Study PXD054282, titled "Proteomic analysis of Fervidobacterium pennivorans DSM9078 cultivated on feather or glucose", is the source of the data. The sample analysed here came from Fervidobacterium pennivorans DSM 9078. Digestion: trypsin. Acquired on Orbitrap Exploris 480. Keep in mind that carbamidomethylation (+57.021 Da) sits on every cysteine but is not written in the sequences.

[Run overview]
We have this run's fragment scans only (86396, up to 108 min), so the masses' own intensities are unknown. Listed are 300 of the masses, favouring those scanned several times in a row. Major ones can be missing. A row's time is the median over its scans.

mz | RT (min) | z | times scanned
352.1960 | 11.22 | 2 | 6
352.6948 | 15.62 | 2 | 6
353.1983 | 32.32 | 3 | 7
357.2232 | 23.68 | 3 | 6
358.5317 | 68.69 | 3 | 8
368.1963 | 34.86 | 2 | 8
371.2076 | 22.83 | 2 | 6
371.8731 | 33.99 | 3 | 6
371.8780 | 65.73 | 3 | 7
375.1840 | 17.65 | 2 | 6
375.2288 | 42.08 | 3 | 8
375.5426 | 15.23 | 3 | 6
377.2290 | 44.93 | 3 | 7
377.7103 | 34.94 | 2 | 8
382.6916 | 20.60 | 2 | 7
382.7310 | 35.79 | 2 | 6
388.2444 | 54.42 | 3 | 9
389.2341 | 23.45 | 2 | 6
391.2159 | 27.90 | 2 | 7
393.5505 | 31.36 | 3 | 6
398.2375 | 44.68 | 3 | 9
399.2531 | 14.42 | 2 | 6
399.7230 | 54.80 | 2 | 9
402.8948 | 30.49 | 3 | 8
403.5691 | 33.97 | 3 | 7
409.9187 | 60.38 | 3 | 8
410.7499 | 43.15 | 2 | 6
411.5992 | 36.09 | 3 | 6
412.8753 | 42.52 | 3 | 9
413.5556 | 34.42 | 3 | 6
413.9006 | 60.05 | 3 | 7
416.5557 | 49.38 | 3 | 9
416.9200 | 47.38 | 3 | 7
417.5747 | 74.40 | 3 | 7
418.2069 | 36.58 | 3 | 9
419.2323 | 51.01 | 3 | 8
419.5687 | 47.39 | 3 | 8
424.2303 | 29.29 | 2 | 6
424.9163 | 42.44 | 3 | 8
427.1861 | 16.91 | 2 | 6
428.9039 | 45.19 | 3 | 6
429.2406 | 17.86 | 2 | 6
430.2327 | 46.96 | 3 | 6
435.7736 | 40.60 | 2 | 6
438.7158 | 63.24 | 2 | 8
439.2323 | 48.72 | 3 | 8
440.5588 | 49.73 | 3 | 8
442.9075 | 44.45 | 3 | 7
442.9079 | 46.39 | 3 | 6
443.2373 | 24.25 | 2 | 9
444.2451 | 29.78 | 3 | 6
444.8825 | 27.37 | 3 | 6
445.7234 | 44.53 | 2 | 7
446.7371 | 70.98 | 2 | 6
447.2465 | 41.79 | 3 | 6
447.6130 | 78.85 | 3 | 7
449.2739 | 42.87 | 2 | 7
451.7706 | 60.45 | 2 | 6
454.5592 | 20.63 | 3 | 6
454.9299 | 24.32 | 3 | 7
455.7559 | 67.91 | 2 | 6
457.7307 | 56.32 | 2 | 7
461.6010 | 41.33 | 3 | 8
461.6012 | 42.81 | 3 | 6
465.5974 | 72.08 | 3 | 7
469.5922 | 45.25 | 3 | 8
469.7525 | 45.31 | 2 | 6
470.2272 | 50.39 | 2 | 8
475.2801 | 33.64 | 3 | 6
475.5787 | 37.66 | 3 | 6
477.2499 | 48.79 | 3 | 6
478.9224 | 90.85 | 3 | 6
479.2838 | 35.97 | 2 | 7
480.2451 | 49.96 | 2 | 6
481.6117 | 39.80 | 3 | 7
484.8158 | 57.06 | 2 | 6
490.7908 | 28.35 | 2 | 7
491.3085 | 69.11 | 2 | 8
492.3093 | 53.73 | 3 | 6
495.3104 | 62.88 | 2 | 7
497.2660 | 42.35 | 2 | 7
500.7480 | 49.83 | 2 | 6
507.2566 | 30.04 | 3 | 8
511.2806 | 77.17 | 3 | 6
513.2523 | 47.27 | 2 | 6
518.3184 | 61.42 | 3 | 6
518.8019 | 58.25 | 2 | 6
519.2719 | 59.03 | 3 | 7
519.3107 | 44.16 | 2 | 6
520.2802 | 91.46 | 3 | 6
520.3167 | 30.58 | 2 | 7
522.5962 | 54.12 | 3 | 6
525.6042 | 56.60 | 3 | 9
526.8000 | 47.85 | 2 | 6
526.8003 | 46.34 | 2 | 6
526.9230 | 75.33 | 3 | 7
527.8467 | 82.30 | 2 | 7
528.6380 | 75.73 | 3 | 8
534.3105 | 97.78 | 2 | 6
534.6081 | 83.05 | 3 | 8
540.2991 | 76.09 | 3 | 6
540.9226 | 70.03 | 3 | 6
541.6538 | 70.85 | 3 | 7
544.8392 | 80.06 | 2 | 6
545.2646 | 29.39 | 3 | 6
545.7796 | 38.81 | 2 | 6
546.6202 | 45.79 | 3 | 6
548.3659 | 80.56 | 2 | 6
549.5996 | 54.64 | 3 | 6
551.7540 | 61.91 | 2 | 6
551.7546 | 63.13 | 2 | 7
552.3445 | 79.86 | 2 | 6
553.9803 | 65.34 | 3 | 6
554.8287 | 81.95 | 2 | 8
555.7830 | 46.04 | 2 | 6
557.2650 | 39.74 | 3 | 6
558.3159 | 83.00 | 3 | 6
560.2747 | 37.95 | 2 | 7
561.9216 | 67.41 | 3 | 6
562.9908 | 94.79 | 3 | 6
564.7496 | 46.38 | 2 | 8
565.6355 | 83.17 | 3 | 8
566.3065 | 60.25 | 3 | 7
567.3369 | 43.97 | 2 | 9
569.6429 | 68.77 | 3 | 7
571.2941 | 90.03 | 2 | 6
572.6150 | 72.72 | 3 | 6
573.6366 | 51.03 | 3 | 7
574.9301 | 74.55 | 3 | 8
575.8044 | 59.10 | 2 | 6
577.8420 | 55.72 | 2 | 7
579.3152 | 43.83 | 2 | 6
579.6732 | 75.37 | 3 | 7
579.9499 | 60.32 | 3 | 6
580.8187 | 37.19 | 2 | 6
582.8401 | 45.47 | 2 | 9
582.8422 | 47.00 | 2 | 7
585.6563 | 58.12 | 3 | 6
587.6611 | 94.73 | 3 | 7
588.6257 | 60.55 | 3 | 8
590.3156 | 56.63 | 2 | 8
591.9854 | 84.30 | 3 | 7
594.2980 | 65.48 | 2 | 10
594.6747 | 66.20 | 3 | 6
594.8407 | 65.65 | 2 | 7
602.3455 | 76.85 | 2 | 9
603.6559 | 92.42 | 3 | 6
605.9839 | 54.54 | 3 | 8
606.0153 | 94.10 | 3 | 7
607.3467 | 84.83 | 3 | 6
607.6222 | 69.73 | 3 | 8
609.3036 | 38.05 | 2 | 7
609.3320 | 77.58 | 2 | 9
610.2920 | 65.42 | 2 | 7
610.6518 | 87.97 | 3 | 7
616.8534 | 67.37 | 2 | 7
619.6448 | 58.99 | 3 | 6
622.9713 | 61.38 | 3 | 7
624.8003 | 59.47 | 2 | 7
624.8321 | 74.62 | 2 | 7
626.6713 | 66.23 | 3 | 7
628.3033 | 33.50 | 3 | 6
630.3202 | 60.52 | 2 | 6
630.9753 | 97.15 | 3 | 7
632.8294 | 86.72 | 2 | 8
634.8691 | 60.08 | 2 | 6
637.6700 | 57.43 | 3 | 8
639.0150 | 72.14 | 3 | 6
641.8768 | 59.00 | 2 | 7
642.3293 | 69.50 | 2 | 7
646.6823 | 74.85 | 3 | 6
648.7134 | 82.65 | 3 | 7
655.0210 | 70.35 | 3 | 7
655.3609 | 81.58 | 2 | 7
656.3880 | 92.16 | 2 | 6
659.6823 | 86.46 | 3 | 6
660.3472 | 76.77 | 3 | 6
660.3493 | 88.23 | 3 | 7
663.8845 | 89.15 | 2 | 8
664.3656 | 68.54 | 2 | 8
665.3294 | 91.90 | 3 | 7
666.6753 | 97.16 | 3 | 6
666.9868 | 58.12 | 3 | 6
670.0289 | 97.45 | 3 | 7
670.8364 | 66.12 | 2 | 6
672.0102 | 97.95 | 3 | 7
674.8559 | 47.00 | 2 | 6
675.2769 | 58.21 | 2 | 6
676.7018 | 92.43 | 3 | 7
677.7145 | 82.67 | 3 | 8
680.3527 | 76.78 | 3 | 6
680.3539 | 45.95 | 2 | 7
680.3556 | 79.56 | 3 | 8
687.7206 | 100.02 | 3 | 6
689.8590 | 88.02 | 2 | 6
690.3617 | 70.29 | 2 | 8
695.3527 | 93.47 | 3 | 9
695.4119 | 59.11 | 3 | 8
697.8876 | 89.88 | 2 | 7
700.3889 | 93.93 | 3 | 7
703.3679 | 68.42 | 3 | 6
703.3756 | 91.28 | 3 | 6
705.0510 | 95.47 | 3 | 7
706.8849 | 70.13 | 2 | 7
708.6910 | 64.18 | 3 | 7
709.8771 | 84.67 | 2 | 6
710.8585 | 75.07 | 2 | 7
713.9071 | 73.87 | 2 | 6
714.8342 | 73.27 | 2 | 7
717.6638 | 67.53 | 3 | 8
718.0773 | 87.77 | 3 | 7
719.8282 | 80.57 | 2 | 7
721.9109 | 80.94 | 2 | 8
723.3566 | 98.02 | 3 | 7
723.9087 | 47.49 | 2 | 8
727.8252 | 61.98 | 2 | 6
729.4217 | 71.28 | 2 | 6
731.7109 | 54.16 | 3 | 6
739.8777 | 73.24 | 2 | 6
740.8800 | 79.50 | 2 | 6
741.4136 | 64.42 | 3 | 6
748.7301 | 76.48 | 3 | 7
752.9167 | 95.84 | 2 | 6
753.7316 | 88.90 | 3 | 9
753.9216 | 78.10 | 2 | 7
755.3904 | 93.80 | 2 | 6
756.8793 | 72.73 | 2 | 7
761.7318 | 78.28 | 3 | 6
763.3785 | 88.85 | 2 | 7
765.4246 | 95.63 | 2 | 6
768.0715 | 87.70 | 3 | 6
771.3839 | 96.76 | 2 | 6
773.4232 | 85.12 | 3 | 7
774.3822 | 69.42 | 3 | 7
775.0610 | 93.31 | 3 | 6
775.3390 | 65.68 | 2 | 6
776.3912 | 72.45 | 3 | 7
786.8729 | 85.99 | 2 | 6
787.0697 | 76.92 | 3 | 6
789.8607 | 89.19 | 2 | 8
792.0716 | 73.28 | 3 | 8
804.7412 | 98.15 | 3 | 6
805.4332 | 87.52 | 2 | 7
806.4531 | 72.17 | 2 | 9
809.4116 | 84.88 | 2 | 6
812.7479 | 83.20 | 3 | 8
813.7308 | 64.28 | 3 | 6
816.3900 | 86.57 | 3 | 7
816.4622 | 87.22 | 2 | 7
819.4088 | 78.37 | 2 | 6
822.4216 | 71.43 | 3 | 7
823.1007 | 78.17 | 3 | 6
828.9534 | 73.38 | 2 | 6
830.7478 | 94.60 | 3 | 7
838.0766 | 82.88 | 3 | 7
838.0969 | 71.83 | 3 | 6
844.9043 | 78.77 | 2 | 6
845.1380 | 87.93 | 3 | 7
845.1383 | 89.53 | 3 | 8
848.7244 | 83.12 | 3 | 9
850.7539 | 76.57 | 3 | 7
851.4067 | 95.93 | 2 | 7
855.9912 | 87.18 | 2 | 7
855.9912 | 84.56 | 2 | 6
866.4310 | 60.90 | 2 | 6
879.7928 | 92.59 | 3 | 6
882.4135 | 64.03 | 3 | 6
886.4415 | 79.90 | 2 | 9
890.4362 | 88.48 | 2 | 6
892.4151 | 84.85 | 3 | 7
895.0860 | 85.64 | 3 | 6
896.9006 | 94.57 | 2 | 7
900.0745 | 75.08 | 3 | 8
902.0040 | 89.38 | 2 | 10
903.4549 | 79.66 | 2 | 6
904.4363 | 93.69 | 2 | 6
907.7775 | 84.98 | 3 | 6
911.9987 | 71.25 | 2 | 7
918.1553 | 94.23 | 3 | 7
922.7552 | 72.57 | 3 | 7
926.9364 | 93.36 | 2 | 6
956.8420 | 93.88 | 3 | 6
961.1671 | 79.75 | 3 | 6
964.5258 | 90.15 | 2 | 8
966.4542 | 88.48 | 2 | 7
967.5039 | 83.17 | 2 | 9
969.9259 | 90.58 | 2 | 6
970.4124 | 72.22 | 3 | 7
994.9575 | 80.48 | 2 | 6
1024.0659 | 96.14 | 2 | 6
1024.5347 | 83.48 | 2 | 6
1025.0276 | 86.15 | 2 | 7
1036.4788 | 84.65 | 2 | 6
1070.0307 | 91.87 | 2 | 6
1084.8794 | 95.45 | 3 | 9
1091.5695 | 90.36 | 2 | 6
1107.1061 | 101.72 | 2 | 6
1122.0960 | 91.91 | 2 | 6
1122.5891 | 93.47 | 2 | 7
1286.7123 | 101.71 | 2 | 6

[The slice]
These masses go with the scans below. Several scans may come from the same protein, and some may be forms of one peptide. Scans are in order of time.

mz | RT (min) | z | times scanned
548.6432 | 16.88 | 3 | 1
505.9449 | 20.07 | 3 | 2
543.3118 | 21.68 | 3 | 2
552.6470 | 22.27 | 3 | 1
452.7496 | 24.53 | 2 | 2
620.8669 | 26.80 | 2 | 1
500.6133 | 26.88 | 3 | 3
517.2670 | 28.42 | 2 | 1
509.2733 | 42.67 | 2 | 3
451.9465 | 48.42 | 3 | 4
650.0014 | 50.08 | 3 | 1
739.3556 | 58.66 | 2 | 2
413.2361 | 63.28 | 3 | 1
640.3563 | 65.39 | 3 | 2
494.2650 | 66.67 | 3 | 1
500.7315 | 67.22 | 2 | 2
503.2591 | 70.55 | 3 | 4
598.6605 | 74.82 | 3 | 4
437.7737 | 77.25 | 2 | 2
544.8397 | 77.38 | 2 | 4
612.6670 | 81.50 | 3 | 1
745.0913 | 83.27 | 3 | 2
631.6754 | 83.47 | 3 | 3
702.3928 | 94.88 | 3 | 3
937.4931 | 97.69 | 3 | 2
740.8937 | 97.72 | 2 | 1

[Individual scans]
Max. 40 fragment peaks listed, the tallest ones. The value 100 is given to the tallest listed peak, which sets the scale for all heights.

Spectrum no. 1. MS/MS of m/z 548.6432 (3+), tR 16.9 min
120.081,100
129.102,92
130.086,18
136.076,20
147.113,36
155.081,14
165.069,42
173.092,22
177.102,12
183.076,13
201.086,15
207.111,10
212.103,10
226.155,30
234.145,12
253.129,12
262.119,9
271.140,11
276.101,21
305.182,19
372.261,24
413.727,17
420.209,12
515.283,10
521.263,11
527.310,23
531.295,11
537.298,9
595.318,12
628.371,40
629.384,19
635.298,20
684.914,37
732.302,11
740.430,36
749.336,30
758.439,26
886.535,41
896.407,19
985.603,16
Fragment matches: 147.11 (y1), 372.26 (y3), 758.44 (y6), 886.54 (y7), 985.60 (y8), 628.37 (y11²⁺), 684.91 (y12²⁺), 276.10 (b2), 129.10 (y1-H2O), 130.09 (y1-NH3), 740.43 (y6-H2O), 212.10 (b2-CH4SO), 595.32 (b6-CH4SO), 527.31 (p-CH4SO³⁺), 271.14 (internal GNV), 515.28 (internal KEEK)
Candidates, best first:
#1 M[+15.9949]QLGNVVKEEKPKK, secure, 99%
Further peaks fit a co-eluting peptide: EAFNNTDASK (2+), giving 201.09 (b2), 234.15 (y2), 305.18 (y3), 420.21 (y4), 635.30 (y6), 896.41 (y8)

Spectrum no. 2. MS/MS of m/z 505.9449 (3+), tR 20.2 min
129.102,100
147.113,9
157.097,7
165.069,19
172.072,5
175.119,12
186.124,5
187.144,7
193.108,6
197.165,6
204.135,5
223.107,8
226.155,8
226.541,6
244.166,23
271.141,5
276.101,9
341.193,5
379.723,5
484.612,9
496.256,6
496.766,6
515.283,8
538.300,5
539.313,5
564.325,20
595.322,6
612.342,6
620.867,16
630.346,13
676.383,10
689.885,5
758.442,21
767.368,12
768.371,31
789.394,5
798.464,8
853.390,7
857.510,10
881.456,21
Relative to scan 1, the neutral mass is about 128.09 Da lighter. Shared peaks include scan 1's b2 and y1. Shifted by that mass, divided by the ion's charge: scan 1's y3 to 244.17 (y2 here), y6 to 630.35 (y5 here), y7 to 758.44 (y6 here), y8 to 857.51 (y7 here), y11²⁺ to 564.33 (y10²⁺ here).
Fragment matches: 147.11 (y1), 244.17 (y2), 630.35 (y5), 758.44 (y6), 379.72 (y6²⁺), 857.51 (y7), 564.33 (y10²⁺), 620.87 (y11²⁺), 276.10 (b2), 129.10 (y1-H2O), 226.16 (y2-H2O), 676.38 (y12-NH3²⁺), 595.32 (b6-CH4SO), 484.61 (p-CH4SO³⁺), 271.14 (internal GNV), 515.28 (internal KEEK)
Candidates, best first:
#1 M[+15.9949]QLGNVVKEEKPK, secure, 99%

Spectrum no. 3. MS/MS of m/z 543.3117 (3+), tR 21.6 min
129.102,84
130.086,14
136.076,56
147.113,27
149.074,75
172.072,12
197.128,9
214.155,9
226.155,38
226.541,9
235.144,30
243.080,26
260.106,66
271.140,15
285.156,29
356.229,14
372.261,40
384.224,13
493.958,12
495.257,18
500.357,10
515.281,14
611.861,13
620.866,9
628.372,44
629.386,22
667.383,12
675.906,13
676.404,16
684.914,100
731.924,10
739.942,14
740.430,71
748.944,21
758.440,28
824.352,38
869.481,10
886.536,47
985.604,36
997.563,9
Relative to scan 1, the neutral mass is about 15.99 Da lighter. Recurring here: that scan's y1, y3, y6, y7, y8, y11²⁺ and y12²⁺. Moved by the same mass: that scan's b2 to 260.11.
Fragment matches: 147.11 (y1), 372.26 (y3), 500.36 (y4), 758.44 (y6), 886.54 (y7), 985.60 (y8), 628.37 (y11²⁺), 684.91 (y12²⁺), 748.94 (y13²⁺), 260.11 (b2), 129.10 (y1-H2O), 130.09 (y1-NH3), 740.43 (y6-H2O), 675.91 (y12-H2O²⁺), 676.40 (y12-NH3²⁺), 739.94 (y13-H2O²⁺), 243.08 (b2-NH3), 172.07 (internal GN), 226.16 (internal KP), 271.14 (internal GNV), 285.16 (internal LGN), 384.22 (internal LGNV), 515.28 (internal KEEK)
Candidates, best first:
#1 MQLGNVVKEEKPKK, secure, 99%

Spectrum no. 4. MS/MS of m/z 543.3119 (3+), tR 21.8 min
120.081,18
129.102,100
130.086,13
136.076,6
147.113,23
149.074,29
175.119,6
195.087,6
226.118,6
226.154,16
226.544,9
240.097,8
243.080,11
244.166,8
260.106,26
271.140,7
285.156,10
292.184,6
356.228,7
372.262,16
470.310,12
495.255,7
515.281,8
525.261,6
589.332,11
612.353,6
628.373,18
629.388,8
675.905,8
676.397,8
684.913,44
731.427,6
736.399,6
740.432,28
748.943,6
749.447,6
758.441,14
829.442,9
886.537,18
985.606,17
Same precursor as scan 3 and at about the same time. Shared peaks include that scan's y1, y3, y6, y7, y8, y11²⁺, y12²⁺ and y13²⁺.
Fragment matches: 147.11 (y1), 372.26 (y3), 758.44 (y6), 886.54 (y7), 985.61 (y8), 628.37 (y11²⁺), 684.91 (y12²⁺), 748.94 (y13²⁺), 260.11 (b2), 129.10 (y1-H2O), 130.09 (y1-NH3), 740.43 (y6-H2O), 675.91 (y12-H2O²⁺), 676.40 (y12-NH3²⁺), 243.08 (b2-NH3), 226.15 (internal KP), 271.14 (internal GNV), 285.16 (internal LGN), 515.28 (internal KEEK), 749.45 (y13²⁺ 13C)
Candidates, best first:
#1 MQLGNVVKEEKPKK, secure, 99%

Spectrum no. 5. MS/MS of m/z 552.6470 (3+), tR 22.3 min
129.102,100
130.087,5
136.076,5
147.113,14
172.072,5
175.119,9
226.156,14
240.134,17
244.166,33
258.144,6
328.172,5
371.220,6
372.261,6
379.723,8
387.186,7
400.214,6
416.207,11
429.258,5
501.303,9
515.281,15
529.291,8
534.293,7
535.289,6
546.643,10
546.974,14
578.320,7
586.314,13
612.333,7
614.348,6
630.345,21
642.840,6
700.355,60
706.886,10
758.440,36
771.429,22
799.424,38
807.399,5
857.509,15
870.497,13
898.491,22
Compared with scan 2, this peptide measures about 140.11 Da heavier. Shared peaks include that scan's y1, y2, y5, y6, y6²⁺ and y7. Shifted by that mass: that scan's b2 to 416.21 (b3 here).
Fragment matches: 147.11 (y1), 244.17 (y2), 372.26 (y3), 501.30 (y4), 630.35 (y5), 758.44 (y6), 379.72 (y6²⁺), 857.51 (y7), 429.26 (y7²⁺), 416.21 (b3), 529.29 (b4), 586.31 (b5), 700.36 (b6), 799.42 (b7), 400.21 (b7²⁺), 898.49 (b8), 578.32 (b10²⁺), 642.84 (b11²⁺), 706.89 (b12²⁺), 129.10 (y1-H2O), 130.09 (y1-NH3), 226.16 (y2-H2O), 612.33 (y5-H2O), 771.43 (a7), 870.50 (a8), 546.64 (p-H2O³⁺), 546.97 (p-NH3³⁺), 172.07 (internal GN), 240.13 (internal KE-H2O), 258.14 (internal KE), 387.19 (internal KEE), 515.28 (internal KEEK)
Candidates, best first:
#1 RMQLGNVVKEEKPK, secure, 99%

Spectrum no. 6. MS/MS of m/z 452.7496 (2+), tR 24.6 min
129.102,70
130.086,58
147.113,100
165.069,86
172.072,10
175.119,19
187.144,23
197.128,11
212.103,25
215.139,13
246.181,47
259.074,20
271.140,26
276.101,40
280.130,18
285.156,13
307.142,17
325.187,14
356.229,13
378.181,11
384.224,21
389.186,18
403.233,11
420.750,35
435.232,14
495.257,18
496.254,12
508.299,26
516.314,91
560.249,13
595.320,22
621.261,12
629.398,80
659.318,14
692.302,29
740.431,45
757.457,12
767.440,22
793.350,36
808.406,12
Compared with scan 2, the neutral mass is about 611.33 Da lighter. The peaks in common include scan 2's b2 and y1. Shifted by that mass: scan 2's y7 to 246.18 (y2 here).
Fragment matches: 147.11 (y1), 246.18 (y2), 516.31 (y5), 629.40 (y6), 757.46 (y7), 276.10 (b2), 389.19 (b3), 560.25 (b5), 659.32 (b6), 129.10 (y1-H2O), 130.09 (y1-NH3), 740.43 (y7-NH3), 212.10 (b2-CH4SO), 259.07 (b2-NH3), 325.19 (b3-CH4SO), 496.25 (b5-CH4SO), 595.32 (b6-CH4SO), 420.75 (p-CH4SO²⁺), 172.07 (internal GN), 271.14 (internal GNV), 285.16 (internal LGN), 384.22 (internal LGNV)
Candidates, best first:
#1 M[+15.9949]QLGNVVK, secure, 99%

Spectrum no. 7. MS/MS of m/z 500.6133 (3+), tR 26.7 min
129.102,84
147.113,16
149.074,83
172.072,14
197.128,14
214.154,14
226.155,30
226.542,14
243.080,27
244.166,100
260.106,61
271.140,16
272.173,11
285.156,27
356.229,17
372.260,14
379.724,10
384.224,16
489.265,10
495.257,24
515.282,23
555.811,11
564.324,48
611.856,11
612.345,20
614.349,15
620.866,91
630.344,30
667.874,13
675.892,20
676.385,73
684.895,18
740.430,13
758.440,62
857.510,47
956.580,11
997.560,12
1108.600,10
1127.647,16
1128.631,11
Compared with scan 2, the neutral mass is about 15.99 Da lighter. Shared peaks include that scan's y1, y2, y5, y6, y6²⁺, y7, y10²⁺ and y11²⁺. Shifted by that mass: scan 2's b2 to 260.11.
Fragment matches: 147.11 (y1), 244.17 (y2), 372.26 (y3), 630.34 (y5), 758.44 (y6), 379.72 (y6²⁺), 857.51 (y7), 956.58 (y8), 1127.65 (y10), 564.32 (y10²⁺), 620.87 (y11²⁺), 684.90 (y12²⁺), 260.11 (b2), 129.10 (y1-H2O), 226.16 (y2-H2O), 740.43 (y6-H2O), 555.81 (y10-NH3²⁺), 611.86 (y11-H2O²⁺), 675.89 (y12-H2O²⁺), 676.39 (y12-NH3²⁺), 243.08 (b2-NH3), 172.07 (internal GN), 271.14 (internal GNV), 285.16 (internal LGN), 384.22 (internal LGNV), 515.28 (internal KEEK)
Candidates, best first:
#1 MQLGNVVKEEKPK, secure, 99%

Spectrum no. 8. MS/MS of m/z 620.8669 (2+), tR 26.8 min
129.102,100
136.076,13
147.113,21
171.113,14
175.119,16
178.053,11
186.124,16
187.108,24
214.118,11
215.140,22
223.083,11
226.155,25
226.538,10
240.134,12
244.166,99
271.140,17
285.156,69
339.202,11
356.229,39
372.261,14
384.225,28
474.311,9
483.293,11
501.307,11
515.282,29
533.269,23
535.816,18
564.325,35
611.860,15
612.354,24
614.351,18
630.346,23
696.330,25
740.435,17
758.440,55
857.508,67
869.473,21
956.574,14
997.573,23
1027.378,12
Relative to scan 7, the neutral mass is about 259.10 Da lighter. The peaks in common include that scan's y1, y2, y3, y5, y6, y7, y8 and y10²⁺.
Fragment matches: 147.11 (y1), 244.17 (y2), 372.26 (y3), 501.31 (y4), 630.35 (y5), 758.44 (y6), 857.51 (y7), 956.57 (y8), 535.82 (y9²⁺), 564.33 (y10²⁺), 171.11 (b2), 285.16 (b3), 384.23 (b4), 483.29 (b5), 740.44 (b7), 869.47 (b8), 997.57 (b9), 129.10 (y1-H2O), 226.16 (y2-H2O), 356.23 (a4), 611.86 (p-H2O²⁺), 612.35 (p-NH3²⁺), 186.12 (internal NV-CO), 214.12 (internal NV), 271.14 (internal GNV), 515.28 (internal KEEK)
Candidates, best first:
#1 LGNVVKEEKPK, secure, 99%

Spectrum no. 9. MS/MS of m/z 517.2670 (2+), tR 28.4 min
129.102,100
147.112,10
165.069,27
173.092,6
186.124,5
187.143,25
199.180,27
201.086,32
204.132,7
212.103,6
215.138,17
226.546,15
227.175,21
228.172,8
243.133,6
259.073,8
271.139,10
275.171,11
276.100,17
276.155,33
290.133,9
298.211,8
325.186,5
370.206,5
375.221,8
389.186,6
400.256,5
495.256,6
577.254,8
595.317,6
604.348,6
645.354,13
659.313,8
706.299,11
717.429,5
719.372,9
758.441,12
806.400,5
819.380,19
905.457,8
Relative to scan 6, the neutral mass is about 129.03 Da heavier. Recurring here: that scan's b2, b3 and b6. Moved by the same mass: that scan's y1 to 276.16 (y2 here), y2 to 375.22 (y3 here), y5 to 645.35 (y6 here), y6 to 758.44 (y7 here).
Fragment matches: 276.16 (y2), 375.22 (y3), 645.35 (y6), 758.44 (y7), 276.10 (b2), 389.19 (b3), 659.31 (b6), 212.10 (b2-CH4SO), 259.07 (b2-NH3), 325.19 (b3-CH4SO), 595.32 (b6-CH4SO)
Candidates, best first:
#1 M[+15.9949]QLGNVVKE, probable, 90%

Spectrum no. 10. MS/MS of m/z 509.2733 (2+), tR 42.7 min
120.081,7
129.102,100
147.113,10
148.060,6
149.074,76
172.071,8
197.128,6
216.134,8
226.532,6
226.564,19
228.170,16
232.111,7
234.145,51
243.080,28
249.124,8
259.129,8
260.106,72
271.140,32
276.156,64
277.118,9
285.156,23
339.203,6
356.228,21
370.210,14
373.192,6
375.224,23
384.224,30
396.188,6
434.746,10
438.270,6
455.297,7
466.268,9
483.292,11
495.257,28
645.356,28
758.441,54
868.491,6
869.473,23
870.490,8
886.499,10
Relative to scan 9, the neutral mass is about 15.99 Da lighter. The peaks in common include scan 9's y2, y3, y6 and y7. Moved by the same mass: scan 9's b2 to 260.11, b3 to 373.19.
Fragment matches: 148.06 (y1), 276.16 (y2), 375.22 (y3), 645.36 (y6), 758.44 (y7), 886.50 (y8), 260.11 (b2), 373.19 (b3), 870.49 (b8), 259.13 (y2-NH3), 868.49 (y8-H2O), 869.47 (y8-NH3), 434.75 (y8-H2O²⁺), 243.08 (b2-NH3), 232.11 (a2), 172.07 (internal GN), 228.17 (internal VK), 271.14 (internal GNV), 285.16 (internal LGN), 370.21 (internal GNVV), 384.22 (internal LGNV)
Candidates, best first:
#1 MQLGNVVKE, secure, 99%

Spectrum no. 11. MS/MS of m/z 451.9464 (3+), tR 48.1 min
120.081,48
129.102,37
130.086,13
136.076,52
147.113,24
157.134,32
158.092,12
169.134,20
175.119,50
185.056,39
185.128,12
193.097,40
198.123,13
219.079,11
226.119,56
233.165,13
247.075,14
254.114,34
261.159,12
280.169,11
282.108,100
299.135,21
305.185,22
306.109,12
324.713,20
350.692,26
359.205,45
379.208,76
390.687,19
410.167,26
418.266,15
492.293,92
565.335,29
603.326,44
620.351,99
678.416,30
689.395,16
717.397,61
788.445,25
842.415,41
Fragment matches: 147.11 (y1), 305.19 (y3), 418.27 (y4), 565.34 (y5), 678.42 (y6), 129.10 (y1-H2O), 130.09 (y1-NH3), 280.17 (b5-H2O²⁺), 120.08 (Imm-F)
Candidates, best first:
#1 HKLTPVIFLSAK, probable, 90%

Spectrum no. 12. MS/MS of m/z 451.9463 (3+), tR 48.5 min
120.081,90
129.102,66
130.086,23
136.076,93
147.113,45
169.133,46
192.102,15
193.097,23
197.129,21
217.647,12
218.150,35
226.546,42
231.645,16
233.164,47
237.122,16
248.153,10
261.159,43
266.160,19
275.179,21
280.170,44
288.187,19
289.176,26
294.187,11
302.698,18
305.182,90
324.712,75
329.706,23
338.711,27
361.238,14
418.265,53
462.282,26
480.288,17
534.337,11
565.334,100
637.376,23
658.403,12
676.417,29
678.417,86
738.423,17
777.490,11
The same precursor as scan 11 and at about the same time. The peaks in common include scan 11's y1, y3, y4, y5 and y6.
Fragment matches: 147.11 (y1), 218.15 (y2), 305.18 (y3), 418.27 (y4), 565.33 (y5), 678.42 (y6), 777.49 (y7), 266.16 (b2), 480.29 (b4), 289.18 (b5²⁺), 676.42 (b6), 338.71 (b6²⁺), 129.10 (y1-H2O), 130.09 (y1-NH3), 248.15 (b2-H2O), 361.24 (b3-H2O), 462.28 (b4-H2O), 231.65 (b4-H2O²⁺), 280.17 (b5-H2O²⁺), 658.40 (b6-H2O), 329.71 (b6-H2O²⁺), 169.13 (internal PV-CO), 197.13 (internal PV), 233.16 (internal IF-CO), 261.16 (internal IF), 120.08 (Imm-F)
Candidates, best first:
#1 HKLTPVIFLSAK, secure, 99%

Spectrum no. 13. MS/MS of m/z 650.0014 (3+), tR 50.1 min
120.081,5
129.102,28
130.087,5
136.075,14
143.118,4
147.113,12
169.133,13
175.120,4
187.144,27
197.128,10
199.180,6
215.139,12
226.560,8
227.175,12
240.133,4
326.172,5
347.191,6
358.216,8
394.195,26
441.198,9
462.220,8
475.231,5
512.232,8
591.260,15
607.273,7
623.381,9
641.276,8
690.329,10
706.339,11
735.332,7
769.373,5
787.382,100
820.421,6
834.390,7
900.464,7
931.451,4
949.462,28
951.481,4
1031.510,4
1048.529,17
Fragment matches: 147.11 (y1), 347.19 (y3), 462.22 (y4), 591.26 (y5), 690.33 (y6), 787.38 (y7), 394.20 (y7²⁺), 900.46 (y8), 215.14 (b2), 820.42 (b7), 949.46 (b8), 475.23 (b8²⁺), 1048.53 (b9), 129.10 (y1-H2O), 130.09 (y1-NH3), 769.37 (y7-H2O), 197.13 (b2-H2O), 326.17 (b3-NH3), 931.45 (b8-H2O), 1031.51 (b9-NH3), 187.14 (a2), 441.20 (internal PVED), 512.23 (internal PVEDA), 641.28 (internal PVEDAE), 136.08 (Imm-Y)
Candidates, best first:
#1 TLQKEGYEVIPVEDAEK, secure, 99%

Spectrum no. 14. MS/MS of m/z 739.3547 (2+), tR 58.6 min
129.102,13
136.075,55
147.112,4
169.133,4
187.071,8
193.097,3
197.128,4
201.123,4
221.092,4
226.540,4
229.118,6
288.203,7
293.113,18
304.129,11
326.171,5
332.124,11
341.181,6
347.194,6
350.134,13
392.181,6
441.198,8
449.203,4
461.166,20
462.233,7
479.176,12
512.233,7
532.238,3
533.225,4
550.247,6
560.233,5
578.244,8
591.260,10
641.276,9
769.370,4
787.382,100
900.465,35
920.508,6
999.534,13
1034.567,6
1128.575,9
Compared with scan 13, this peptide measures about 470.29 Da lighter. The peaks in common include that scan's y1, y3, y5, y7 and y8. Moved by the same mass: scan 13's b7 to 350.13 (b3 here), b8 to 479.18 (b4 here), b9 to 578.24 (b5 here).
Fragment matches: 147.11 (y1), 347.19 (y3), 591.26 (y5), 787.38 (y7), 900.47 (y8), 999.53 (y9), 1128.58 (y10), 187.07 (b2), 350.13 (b3), 479.18 (b4), 578.24 (b5), 129.10 (y1-H2O), 769.37 (y7-H2O), 332.12 (b3-H2O), 461.17 (b4-H2O), 560.23 (b5-H2O), 550.25 (a5), 169.13 (internal PV-CO), 193.10 (internal GY-CO), 197.13 (internal PV), 201.12 (internal EV-CO), 221.09 (internal GY), 229.12 (internal EV), 293.11 (internal YE), 326.17 (internal PVE), 392.18 (internal YEV), 441.20 (internal PVED), 449.20 (internal GYEV), 512.23 (internal PVEDA), 641.28 (internal PVEDAE), 136.08 (Imm-Y)
Candidates, best first:
#1 EGYEVIPVEDAEK, secure, 99%

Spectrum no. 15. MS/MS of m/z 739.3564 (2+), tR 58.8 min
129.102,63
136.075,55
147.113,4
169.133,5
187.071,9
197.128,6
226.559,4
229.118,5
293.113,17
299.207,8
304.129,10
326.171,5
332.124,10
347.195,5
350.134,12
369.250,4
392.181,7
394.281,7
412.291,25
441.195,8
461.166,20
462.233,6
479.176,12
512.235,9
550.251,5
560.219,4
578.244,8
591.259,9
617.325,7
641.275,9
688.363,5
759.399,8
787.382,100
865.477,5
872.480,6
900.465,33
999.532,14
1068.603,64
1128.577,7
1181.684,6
Same precursor as scan 14 and at about the same time. The peaks in common include scan 14's b5, y1, y3, y5, y7, y8, y9 and y10.
Fragment matches: 147.11 (y1), 347.20 (y3), 591.26 (y5), 787.38 (y7), 900.47 (y8), 999.53 (y9), 1128.58 (y10), 187.07 (b2), 350.13 (b3), 479.18 (b4), 578.24 (b5), 129.10 (y1-H2O), 332.12 (b3-H2O), 461.17 (b4-H2O), 550.25 (a5), 169.13 (internal PV-CO), 197.13 (internal PV), 229.12 (internal EV), 293.11 (internal YE), 326.17 (internal PVE), 392.18 (internal YEV), 441.20 (internal PVED), 512.24 (internal PVEDA), 641.28 (internal PVEDAE), 136.08 (Imm-Y)
Candidates, best first:
#1 EGYEVIPVEDAEK, secure, 99%

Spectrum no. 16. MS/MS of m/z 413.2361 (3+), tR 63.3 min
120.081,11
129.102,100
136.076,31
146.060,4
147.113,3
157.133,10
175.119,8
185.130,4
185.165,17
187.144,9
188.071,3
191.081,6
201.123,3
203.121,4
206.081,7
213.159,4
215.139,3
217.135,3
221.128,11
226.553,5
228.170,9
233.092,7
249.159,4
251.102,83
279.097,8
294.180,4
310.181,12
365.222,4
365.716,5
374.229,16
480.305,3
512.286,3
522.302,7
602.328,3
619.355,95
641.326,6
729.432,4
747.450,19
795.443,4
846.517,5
Fragment matches: 175.12 (y1), 522.30 (y4), 747.45 (y6), 374.23 (y6²⁺), 846.52 (y7), 480.31 (y8²⁺), 279.10 (b2), 365.22 (y6-H2O²⁺), 365.72 (y6-NH3²⁺), 251.10 (a2), 185.17 (internal IV-CO), 201.12 (internal SI), 213.16 (internal IV), 228.17 (internal VK), 120.08 (Imm-F), 136.08 (Imm-Y)
Candidates, best first:
#1 DYIVKPFSIR, secure, 99%

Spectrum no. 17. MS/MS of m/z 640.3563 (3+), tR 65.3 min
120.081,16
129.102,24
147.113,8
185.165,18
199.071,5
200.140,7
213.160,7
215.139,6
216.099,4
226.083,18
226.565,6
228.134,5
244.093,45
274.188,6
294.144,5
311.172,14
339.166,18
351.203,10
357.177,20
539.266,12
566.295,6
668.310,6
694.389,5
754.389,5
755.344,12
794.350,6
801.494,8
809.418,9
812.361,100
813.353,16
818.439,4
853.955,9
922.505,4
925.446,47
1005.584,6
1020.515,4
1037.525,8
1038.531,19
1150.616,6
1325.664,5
Fragment matches: 274.19 (y2), 566.30 (y4), 694.39 (y5), 809.42 (y6), 922.51 (y7), 1037.53 (y8), 1150.62 (y9), 754.39 (y12²⁺), 818.44 (y13²⁺), 853.96 (y14²⁺), 213.16 (b2), 185.17 (a2)
Candidates, best first:
#1 IVAKDLEIDIDKYEVR, secure, 99%
Further peaks fit a co-eluting peptide: ENLLGSEGMGFK (2+), giving 147.11 (y1), 244.09 (b2), 351.20 (y3), 357.18 (b3), 539.27 (y5), 668.31 (y6), 755.34 (y7), 812.36 (y8), 925.45 (y9), 1038.53 (y10)

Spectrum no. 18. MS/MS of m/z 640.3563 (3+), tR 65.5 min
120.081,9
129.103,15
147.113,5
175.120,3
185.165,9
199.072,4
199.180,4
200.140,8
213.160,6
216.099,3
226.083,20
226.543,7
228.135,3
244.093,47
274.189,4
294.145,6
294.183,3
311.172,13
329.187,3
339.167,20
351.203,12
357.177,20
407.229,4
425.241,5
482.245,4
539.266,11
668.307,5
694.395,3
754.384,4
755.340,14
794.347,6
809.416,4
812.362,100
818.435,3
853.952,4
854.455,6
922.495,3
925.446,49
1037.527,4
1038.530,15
Same precursor as scan 17 and at about the same time. Recurring here: that scan's y2, y5, y6, y7, y8, y12²⁺, y13²⁺ and y14²⁺.
Fragment matches: 175.12 (y1), 274.19 (y2), 694.40 (y5), 809.42 (y6), 922.50 (y7), 1037.53 (y8), 754.38 (y12²⁺), 818.44 (y13²⁺), 853.95 (y14²⁺), 213.16 (b2), 185.17 (a2), 854.46 (y14²⁺ 13C)
Candidates, best first:
#1 IVAKDLEIDIDKYEVR, probable, 90%
Further peaks fit a co-eluting peptide: ENLLGSEGMGFK (2+), giving 147.11 (y1), 244.09 (b2), 294.18 (y2), 351.20 (y3), 357.18 (b3), 482.25 (y4), 539.27 (y5), 668.31 (y6), 755.34 (y7), 812.36 (y8), 925.45 (y9), 1038.53 (y10)

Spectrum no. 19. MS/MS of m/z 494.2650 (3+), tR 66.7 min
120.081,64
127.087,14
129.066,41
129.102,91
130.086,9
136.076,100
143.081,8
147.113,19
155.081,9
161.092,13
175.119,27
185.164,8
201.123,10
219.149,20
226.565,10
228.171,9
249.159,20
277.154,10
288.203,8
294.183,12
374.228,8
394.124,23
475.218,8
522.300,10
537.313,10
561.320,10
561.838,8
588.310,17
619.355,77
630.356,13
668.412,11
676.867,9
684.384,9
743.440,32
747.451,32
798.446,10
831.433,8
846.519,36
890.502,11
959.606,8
Compared with scan 16, this peptide measures about 243.09 Da heavier. Recurring here: that scan's y1, y4, y6, y6²⁺ and y7.
Fragment matches: 175.12 (y1), 288.20 (y2), 522.30 (y4), 619.36 (y5), 747.45 (y6), 374.23 (y6²⁺), 846.52 (y7), 959.61 (y8), 561.84 (y9²⁺), 676.87 (y11²⁺), 129.07 (b2), 201.12 (internal SI), 228.17 (internal VK), 249.16 (internal YI-CO), 277.15 (internal YI), 394.12 (internal DDY), 120.08 (Imm-F), 136.08 (Imm-Y)
Candidates, best first:
#1 GADDYIVKPFSIR, secure, 99%

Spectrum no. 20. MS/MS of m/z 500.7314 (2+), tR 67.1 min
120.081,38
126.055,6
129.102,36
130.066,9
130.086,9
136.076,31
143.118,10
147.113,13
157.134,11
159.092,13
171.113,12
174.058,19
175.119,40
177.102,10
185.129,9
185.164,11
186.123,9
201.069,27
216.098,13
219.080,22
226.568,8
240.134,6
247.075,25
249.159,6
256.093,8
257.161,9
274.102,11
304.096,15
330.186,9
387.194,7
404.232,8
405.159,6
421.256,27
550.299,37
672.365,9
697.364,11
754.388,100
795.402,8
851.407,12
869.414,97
Fragment matches: 175.12 (y1), 421.26 (y3), 550.30 (y4), 697.36 (y5), 754.39 (y6), 869.41 (y7), 247.08 (b2), 304.10 (b3), 257.16 (y2-NH3), 404.23 (y3-NH3), 851.41 (y7-H2O), 219.08 (a2), 120.08 (Imm-F)
Candidates, best first:
#1 MDGFEFVR, secure, 99%

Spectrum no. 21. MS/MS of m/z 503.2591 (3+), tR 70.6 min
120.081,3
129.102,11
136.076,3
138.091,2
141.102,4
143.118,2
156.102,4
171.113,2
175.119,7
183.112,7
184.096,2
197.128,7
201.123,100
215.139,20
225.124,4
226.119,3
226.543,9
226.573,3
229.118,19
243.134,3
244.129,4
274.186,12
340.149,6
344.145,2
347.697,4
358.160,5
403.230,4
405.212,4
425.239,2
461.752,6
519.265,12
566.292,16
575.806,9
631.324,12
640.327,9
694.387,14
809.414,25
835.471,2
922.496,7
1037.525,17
Compared with scan 17, this peptide measures about 411.29 Da lighter. The peaks in common include that scan's y2, y4, y5, y6, y7 and y8.
Fragment matches: 175.12 (y1), 274.19 (y2), 403.23 (y3), 566.29 (y4), 694.39 (y5), 347.70 (y5²⁺), 809.41 (y6), 405.21 (y6²⁺), 922.50 (y7), 461.75 (y7²⁺), 1037.53 (y8), 519.27 (y8²⁺), 575.81 (y9²⁺), 640.33 (y10²⁺), 229.12 (b2), 358.16 (b3), 631.32 (y10-H2O²⁺), 340.15 (b3-H2O), 201.12 (a2), 215.14 (internal LE-CO), 225.12 (internal LE-H2O), 243.13 (internal LE), 244.13 (internal DK), 344.15 (internal DID), 136.08 (Imm-Y)
Candidates, best first:
#1 DLEIDIDKYEVR, secure, 99%

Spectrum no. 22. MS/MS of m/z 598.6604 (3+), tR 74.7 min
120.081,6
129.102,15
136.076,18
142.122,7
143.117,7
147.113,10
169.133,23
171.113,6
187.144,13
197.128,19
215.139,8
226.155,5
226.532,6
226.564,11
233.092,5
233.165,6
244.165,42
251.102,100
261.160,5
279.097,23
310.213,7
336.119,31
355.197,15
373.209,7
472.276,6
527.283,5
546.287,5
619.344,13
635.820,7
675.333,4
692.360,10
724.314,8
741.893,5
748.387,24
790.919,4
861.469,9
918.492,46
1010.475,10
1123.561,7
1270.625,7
Fragment matches: 147.11 (y1), 724.31 (y6), 1010.48 (y9), 1123.56 (y10), 1270.63 (y11), 635.82 (y11²⁺), 692.36 (y12²⁺), 741.89 (y13²⁺), 527.28 (y14³⁺), 215.14 (b2), 129.10 (y1-H2O), 197.13 (b2-H2O), 187.14 (a2), 120.08 (Imm-F)
Candidates, best first:
#1 LTPVIFLSAKGEEFDK, secure, 99%
Further peaks fit a co-eluting peptide: DYGLEFVEPK (2+), giving 244.17 (y2), 279.10 (b2), 336.12 (b3), 373.21 (y3), 472.28 (y4), 619.34 (y5), 748.39 (y6), 861.47 (y7), 918.49 (y8)

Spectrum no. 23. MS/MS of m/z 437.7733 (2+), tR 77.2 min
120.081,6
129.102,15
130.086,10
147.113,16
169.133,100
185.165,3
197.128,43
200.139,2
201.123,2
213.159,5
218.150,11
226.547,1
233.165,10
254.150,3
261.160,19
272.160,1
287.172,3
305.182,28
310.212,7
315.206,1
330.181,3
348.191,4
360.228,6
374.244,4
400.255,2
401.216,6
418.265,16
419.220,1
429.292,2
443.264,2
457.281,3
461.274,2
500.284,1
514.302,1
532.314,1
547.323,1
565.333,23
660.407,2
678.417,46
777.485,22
Against scan 12, this peptide measures about 479.29 Da lighter. Recurring here: that scan's y1, y2, y3, y4, y5, y6 and y7. Moved by the same mass: that scan's b6 to 197.13 (b2 here).
Fragment matches: 147.11 (y1), 218.15 (y2), 305.18 (y3), 418.27 (y4), 565.33 (y5), 678.42 (y6), 777.49 (y7), 197.13 (b2), 310.21 (b3), 457.28 (b4), 129.10 (y1-H2O), 130.09 (y1-NH3), 200.14 (y2-H2O), 201.12 (y2-NH3), 287.17 (y3-H2O), 400.26 (y4-H2O), 547.32 (y5-H2O), 660.41 (y6-H2O), 169.13 (a2), 185.17 (internal VI-CO), 213.16 (internal VI), 233.17 (internal IF-CO), 254.15 (internal LSA-H2O), 261.16 (internal IF), 272.16 (internal LSA), 330.18 (internal FLS-H2O), 348.19 (internal FLS), 360.23 (internal VIF), 374.24 (internal IFL), 461.27 (internal IFLS), 120.08 (Imm-F)
Candidates, best first:
#1 PVIFLSAK, secure, 99%

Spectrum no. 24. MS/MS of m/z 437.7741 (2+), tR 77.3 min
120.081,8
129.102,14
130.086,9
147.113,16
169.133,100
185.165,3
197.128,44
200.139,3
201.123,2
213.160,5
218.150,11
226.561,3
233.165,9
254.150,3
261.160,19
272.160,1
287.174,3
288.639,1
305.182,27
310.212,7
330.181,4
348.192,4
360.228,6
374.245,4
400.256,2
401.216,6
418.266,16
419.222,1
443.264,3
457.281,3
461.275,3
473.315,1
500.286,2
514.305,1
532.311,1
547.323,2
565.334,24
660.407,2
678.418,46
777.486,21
Same precursor as scan 23 and at about the same time. Shared peaks include that scan's b4, y1, y2, y3, y4, y5, y6 and y7.
Fragment matches: 147.11 (y1), 218.15 (y2), 305.18 (y3), 418.27 (y4), 565.33 (y5), 678.42 (y6), 777.49 (y7), 197.13 (b2), 310.21 (b3), 457.28 (b4), 129.10 (y1-H2O), 130.09 (y1-NH3), 200.14 (y2-H2O), 201.12 (y2-NH3), 287.17 (y3-H2O), 400.26 (y4-H2O), 547.32 (y5-H2O), 660.41 (y6-H2O), 169.13 (a2), 185.17 (internal VI-CO), 213.16 (internal VI), 233.17 (internal IF-CO), 254.15 (internal LSA-H2O), 261.16 (internal IF), 272.16 (internal LSA), 330.18 (internal FLS-H2O), 348.19 (internal FLS), 360.23 (internal VIF), 374.25 (internal IFL), 461.28 (internal IFLS), 473.32 (internal VIFL), 120.08 (Imm-F)
Candidates, best first:
#1 PVIFLSAK, secure, 99%

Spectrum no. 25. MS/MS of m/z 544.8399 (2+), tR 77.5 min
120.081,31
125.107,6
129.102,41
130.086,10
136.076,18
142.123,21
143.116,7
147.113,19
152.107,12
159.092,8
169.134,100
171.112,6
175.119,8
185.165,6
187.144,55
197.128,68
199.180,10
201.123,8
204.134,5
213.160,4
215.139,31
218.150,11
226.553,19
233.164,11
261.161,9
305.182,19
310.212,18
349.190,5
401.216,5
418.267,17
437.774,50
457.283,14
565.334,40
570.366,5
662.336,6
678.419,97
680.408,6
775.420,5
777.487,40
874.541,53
Compared with scan 24, this peptide measures about 214.13 Da heavier. Shared peaks include scan 24's y1, y2, y3, y4, y5, y6 and y7.
Fragment matches: 147.11 (y1), 218.15 (y2), 305.18 (y3), 418.27 (y4), 565.33 (y5), 678.42 (y6), 777.49 (y7), 874.54 (y8), 437.77 (y8²⁺), 215.14 (b2), 129.10 (y1-H2O), 130.09 (y1-NH3), 201.12 (y2-NH3), 197.13 (b2-H2O), 187.14 (a2), 185.17 (internal VI-CO), 213.16 (internal VI), 233.16 (internal IF-CO), 261.16 (internal IF), 310.21 (internal PVI), 457.28 (internal PVIF), 570.37 (internal PVIFL), 120.08 (Imm-F)
Candidates, best first:
#1 LTPVIFLSAK, secure, 99%

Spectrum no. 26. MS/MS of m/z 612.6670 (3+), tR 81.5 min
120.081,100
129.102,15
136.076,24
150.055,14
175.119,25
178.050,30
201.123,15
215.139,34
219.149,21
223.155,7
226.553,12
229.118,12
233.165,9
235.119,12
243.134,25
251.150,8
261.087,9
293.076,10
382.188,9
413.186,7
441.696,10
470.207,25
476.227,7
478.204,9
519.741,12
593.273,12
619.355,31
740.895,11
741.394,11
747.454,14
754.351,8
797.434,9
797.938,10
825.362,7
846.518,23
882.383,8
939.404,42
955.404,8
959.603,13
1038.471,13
Relative to scan 19, the neutral mass is about 355.21 Da heavier. Recurring here: that scan's y1, y5, y6, y7 and y8.
Fragment matches: 175.12 (y1), 619.36 (y5), 747.45 (y6), 846.52 (y7), 959.60 (y8), 740.90 (y13²⁺), 797.43 (y14²⁺), 243.13 (b2), 215.14 (a2), 201.12 (internal SI), 120.08 (Imm-F), 136.08 (Imm-Y), 741.39 (y13²⁺ 13C), 797.94 (y14²⁺ 13C)
Candidates, best first:
#1 LELGADDYIVKPFSIR, probable, 90%

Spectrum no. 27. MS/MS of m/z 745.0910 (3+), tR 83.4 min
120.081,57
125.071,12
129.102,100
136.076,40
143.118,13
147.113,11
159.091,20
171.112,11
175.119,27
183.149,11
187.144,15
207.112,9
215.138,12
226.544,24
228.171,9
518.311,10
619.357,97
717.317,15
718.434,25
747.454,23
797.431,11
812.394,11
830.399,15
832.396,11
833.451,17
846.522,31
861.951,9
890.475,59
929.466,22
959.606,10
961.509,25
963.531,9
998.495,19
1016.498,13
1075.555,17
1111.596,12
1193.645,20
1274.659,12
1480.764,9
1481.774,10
Against scan 26, this peptide measures about 397.27 Da heavier. The peaks in common include that scan's y1, y5, y6, y7, y8 and y14²⁺.
Fragment matches: 175.12 (y1), 619.36 (y5), 747.45 (y6), 846.52 (y7), 959.61 (y8), 1480.76 (y13), 797.43 (y14²⁺), 861.95 (y15²⁺), 228.17 (b2), 1111.60 (b11), 1274.66 (b12), 120.08 (Imm-F), 136.08 (Imm-Y), 1481.77 (y13 13C)
Candidates, best first:
#1 KVLGLELGADDYIVKPFSIR, secure, 99%

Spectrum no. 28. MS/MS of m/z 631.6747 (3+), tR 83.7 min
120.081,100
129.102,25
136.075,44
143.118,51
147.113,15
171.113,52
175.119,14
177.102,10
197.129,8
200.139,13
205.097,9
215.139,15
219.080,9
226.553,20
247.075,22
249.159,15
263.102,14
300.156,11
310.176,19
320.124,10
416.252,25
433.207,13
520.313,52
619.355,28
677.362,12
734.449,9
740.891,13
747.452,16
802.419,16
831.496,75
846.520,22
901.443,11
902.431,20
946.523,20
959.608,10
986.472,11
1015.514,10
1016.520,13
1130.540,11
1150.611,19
Relative to scan 26, this peptide measures about 57.02 Da heavier. Shared peaks include scan 26's y1, y5, y6, y7, y8 and y13²⁺. Shifted by that mass: scan 26's b2 to 300.16 (b3 here).
Fragment matches: 175.12 (y1), 619.36 (y5), 747.45 (y6), 846.52 (y7), 959.61 (y8), 740.89 (y13²⁺), 171.11 (b2), 300.16 (b3), 677.36 (b13-H2O²⁺), 143.12 (a2), 120.08 (Imm-F), 136.08 (Imm-Y)
Candidates, best first:
#1 GLELGADDYIVKPFSIR, secure, 99%

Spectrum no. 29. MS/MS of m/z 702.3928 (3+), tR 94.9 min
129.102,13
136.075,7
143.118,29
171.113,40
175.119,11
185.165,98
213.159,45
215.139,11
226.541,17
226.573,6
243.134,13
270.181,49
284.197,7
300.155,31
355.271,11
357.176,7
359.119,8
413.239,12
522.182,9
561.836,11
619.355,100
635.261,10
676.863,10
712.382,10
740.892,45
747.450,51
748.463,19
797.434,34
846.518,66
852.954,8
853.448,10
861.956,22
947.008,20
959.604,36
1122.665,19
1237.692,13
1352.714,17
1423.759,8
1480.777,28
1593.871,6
Compared with scan 27, this peptide measures about 128.09 Da lighter. The peaks in common include scan 27's y1, y5, y6, y7, y8, y13, y14²⁺ and y15²⁺.
Fragment matches: 175.12 (y1), 619.36 (y5), 747.45 (y6), 846.52 (y7), 959.60 (y8), 1122.67 (y9), 561.84 (y9²⁺), 1237.69 (y10), 1352.71 (y11), 676.86 (y11²⁺), 1423.76 (y12), 712.38 (y12²⁺), 1480.78 (y13), 740.89 (y13²⁺), 1593.87 (y14), 797.43 (y14²⁺), 861.96 (y15²⁺), 947.01 (y17²⁺), 213.16 (b2), 270.18 (b3), 852.95 (y15-H2O²⁺), 853.45 (y15-NH3²⁺), 185.17 (a2), 143.12 (internal LG-CO), 171.11 (internal LG), 215.14 (internal LE-CO), 243.13 (internal LE), 284.20 (internal LGL), 300.16 (internal GLE), 357.18 (internal LGAD), 359.12 (internal GADD), 413.24 (internal LGLE), 136.08 (Imm-Y)
Candidates, best first:
#1 VLGLELGADDYIVKPFSIR, secure, 99%

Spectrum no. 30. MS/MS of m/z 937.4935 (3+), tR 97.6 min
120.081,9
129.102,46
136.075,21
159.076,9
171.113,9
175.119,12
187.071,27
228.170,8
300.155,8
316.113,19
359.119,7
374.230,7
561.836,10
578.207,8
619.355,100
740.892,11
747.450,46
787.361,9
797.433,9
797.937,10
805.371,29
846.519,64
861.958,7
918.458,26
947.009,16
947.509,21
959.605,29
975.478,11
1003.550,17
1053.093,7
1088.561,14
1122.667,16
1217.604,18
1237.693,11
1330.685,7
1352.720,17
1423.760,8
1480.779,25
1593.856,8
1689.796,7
Relative to scan 27, the neutral mass is about 577.21 Da heavier. Recurring here: scan 27's y1, y5, y6, y7, y8, y13, y14²⁺ and y15²⁺. Moved by the same mass: that scan's b2 to 805.37 (b7 here).
Fragment matches: 175.12 (y1), 619.36 (y5), 747.45 (y6), 374.23 (y6²⁺), 846.52 (y7), 959.61 (y8), 1122.67 (y9), 561.84 (y9²⁺), 1237.69 (y10), 1352.72 (y11), 1423.76 (y12), 1480.78 (y13), 740.89 (y13²⁺), 1593.86 (y14), 797.43 (y14²⁺), 861.96 (y15²⁺), 947.01 (y17²⁺), 1003.55 (y18²⁺), 1053.09 (y19²⁺), 187.07 (b2), 316.11 (b3), 578.21 (b5), 805.37 (b7), 918.46 (b8), 975.48 (b9), 1088.56 (b10), 1217.60 (b11), 1330.69 (b12), 787.36 (b7-H2O), 159.08 (a2), 171.11 (internal LG), 228.17 (internal KV), 300.16 (internal GLE), 359.12 (internal GADD), 120.08 (Imm-F), 136.08 (Imm-Y), 797.94 (y14²⁺ 13C), 947.51 (y17²⁺ 13C)
Candidates, best first:
#1 GEEFDKVLGLELGADDYIVKPFSIR, secure, 99%

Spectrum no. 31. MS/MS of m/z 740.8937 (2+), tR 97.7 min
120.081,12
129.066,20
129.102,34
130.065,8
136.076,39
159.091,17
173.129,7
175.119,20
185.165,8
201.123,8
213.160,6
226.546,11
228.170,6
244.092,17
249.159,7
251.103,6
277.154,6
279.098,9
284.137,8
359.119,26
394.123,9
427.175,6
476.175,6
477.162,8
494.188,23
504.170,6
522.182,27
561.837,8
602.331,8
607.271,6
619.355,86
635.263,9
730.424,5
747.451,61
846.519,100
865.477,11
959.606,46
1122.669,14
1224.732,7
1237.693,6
The same neutral mass as scan 19, in a different charge state, but 31 min later. The peaks in common include scan 19's b2, y1, y5, y6, y7, y8 and y9²⁺.
Fragment matches: 175.12 (y1), 619.36 (y5), 747.45 (y6), 846.52 (y7), 959.61 (y8), 1122.67 (y9), 561.84 (y9²⁺), 1237.69 (y10), 129.07 (b2), 244.09 (b3), 359.12 (b4), 522.18 (b5), 635.26 (b6), 602.33 (y5-NH3), 730.42 (y6-NH3), 504.17 (b5-H2O), 494.19 (a5), 607.27 (a6), 173.13 (internal SI-CO), 185.17 (internal IV-CO), 201.12 (internal SI), 213.16 (internal IV), 228.17 (internal VK), 249.16 (internal YI-CO), 251.10 (internal DY-CO), 277.15 (internal YI), 279.10 (internal DY), 394.12 (internal DDY), 120.08 (Imm-F), 136.08 (Imm-Y)
Candidates, best first:
#1 GADDYIVKPFSIR, secure, 99%

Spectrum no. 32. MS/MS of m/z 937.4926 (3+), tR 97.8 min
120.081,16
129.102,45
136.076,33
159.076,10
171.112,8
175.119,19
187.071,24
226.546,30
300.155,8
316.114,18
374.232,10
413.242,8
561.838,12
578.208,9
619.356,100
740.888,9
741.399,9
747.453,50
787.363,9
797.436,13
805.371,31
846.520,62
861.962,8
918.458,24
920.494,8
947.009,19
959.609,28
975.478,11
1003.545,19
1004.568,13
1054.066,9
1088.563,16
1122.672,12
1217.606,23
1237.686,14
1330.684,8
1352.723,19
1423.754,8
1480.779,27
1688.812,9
Same precursor as scan 30 and at about the same time. Shared peaks include scan 30's y11, y12, y13, y13²⁺, y14²⁺, y15²⁺, y17²⁺ and y18²⁺.
Fragment matches: 175.12 (y1), 619.36 (y5), 747.45 (y6), 374.23 (y6²⁺), 846.52 (y7), 959.61 (y8), 1122.67 (y9), 561.84 (y9²⁺), 1237.69 (y10), 1352.72 (y11), 1423.75 (y12), 1480.78 (y13), 740.89 (y13²⁺), 797.44 (y14²⁺), 861.96 (y15²⁺), 947.01 (y17²⁺), 1003.55 (y18²⁺), 187.07 (b2), 316.11 (b3), 578.21 (b5), 805.37 (b7), 918.46 (b8), 975.48 (b9), 1088.56 (b10), 1217.61 (b11), 1330.68 (b12), 1688.81 (b16), 787.36 (b7-H2O), 159.08 (a2), 171.11 (internal LG), 300.16 (internal GLE), 413.24 (internal LGLE), 120.08 (Imm-F), 136.08 (Imm-Y)
Candidates, best first:
#1 GEEFDKVLGLELGADDYIVKPFSIR, secure, 99%

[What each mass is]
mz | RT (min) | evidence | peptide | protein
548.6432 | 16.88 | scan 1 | M[+15.9949]QLGNVVKEEKPKK | Response regulator with CheY-like receiver domain and winged-helix DNA-binding domain (H9U9P9)
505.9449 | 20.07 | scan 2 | M[+15.9949]QLGNVVKEEKPK | Response regulator with CheY-like receiver domain and winged-helix DNA-binding domain (H9U9P9)
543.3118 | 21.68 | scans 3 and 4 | MQLGNVVKEEKPKK | Response regulator with CheY-like receiver domain and winged-helix DNA-binding domain (H9U9P9)
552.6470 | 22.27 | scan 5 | RMQLGNVVKEEKPK | Response regulator with CheY-like receiver domain and winged-helix DNA-binding domain (H9U9P9)
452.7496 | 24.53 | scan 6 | M[+15.9949]QLGNVVK | Response regulator with CheY-like receiver domain and winged-helix DNA-binding domain (H9U9P9)
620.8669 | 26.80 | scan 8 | LGNVVKEEKPK | Response regulator with CheY-like receiver domain and winged-helix DNA-binding domain (H9U9P9)
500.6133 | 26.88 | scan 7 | MQLGNVVKEEKPK | Response regulator with CheY-like receiver domain and winged-helix DNA-binding domain (H9U9P9)
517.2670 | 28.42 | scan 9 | M[+15.9949]QLGNVVKE | Response regulator with CheY-like receiver domain and winged-helix DNA-binding domain (H9U9P9)
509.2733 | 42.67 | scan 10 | MQLGNVVKE | Response regulator with CheY-like receiver domain and winged-helix DNA-binding domain (H9U9P9)
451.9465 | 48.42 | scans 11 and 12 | HKLTPVIFLSAK | Response regulator with CheY-like receiver domain and winged-helix DNA-binding domain (H9U9P9)
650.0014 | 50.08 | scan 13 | TLQKEGYEVIPVEDAEK | Response regulator with CheY-like receiver domain and winged-helix DNA-binding domain (H9U9P9)
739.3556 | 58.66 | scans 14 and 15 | EGYEVIPVEDAEK | Response regulator with CheY-like receiver domain and winged-helix DNA-binding domain (H9U9P9)
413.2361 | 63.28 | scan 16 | DYIVKPFSIR | Response regulator with CheY-like receiver domain and winged-helix DNA-binding domain (H9U9P9)
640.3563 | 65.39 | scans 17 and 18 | IVAKDLEIDIDKYEVR | Response regulator with CheY-like receiver domain and winged-helix DNA-binding domain (H9U9P9)
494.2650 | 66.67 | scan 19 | GADDYIVKPFSIR | Response regulator with CheY-like receiver domain and winged-helix DNA-binding domain (H9U9P9)
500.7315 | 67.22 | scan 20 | MDGFEFVR | Response regulator with CheY-like receiver domain and winged-helix DNA-binding domain (H9U9P9)
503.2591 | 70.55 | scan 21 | DLEIDIDKYEVR | Response regulator with CheY-like receiver domain and winged-helix DNA-binding domain (H9U9P9)
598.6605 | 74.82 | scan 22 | LTPVIFLSAKGEEFDK | Response regulator with CheY-like receiver domain and winged-helix DNA-binding domain (H9U9P9)
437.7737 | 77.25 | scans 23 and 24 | PVIFLSAK | Response regulator with CheY-like receiver domain and winged-helix DNA-binding domain (H9U9P9)
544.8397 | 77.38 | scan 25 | LTPVIFLSAK | Response regulator with CheY-like receiver domain and winged-helix DNA-binding domain (H9U9P9)
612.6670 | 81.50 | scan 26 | LELGADDYIVKPFSIR | Response regulator with CheY-like receiver domain and winged-helix DNA-binding domain (H9U9P9)
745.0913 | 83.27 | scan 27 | KVLGLELGADDYIVKPFSIR | Response regulator with CheY-like receiver domain and winged-helix DNA-binding domain (H9U9P9)
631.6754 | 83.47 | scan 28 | GLELGADDYIVKPFSIR | Response regulator with CheY-like receiver domain and winged-helix DNA-binding domain (H9U9P9)
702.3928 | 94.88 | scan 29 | VLGLELGADDYIVKPFSIR | Response regulator with CheY-like receiver domain and winged-helix DNA-binding domain (H9U9P9)
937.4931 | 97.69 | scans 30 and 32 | GEEFDKVLGLELGADDYIVKPFSIR | Response regulator with CheY-like receiver domain and winged-helix DNA-binding domain (H9U9P9)
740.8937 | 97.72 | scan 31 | GADDYIVKPFSIR | Response regulator with CheY-like receiver domain and winged-helix DNA-binding domain (H9U9P9)

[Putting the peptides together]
- Scans 1, 2, 3, 4, 5, 6, 7, 8, 9, 10, 11, 12, 13, 14, 15, 16, 17, 18, 19, 20, 21, 22, 23, 24, 25, 26, 27, 28, 29, 30, 31 and 32: 22 peptides of Response regulator with CheY-like receiver domain and winged-helix DNA-binding domain (Ferpe_0080, H9U9P9). These scans cover residues 22-38, 60-67, 75-111 and 123-153 of its 240 residues.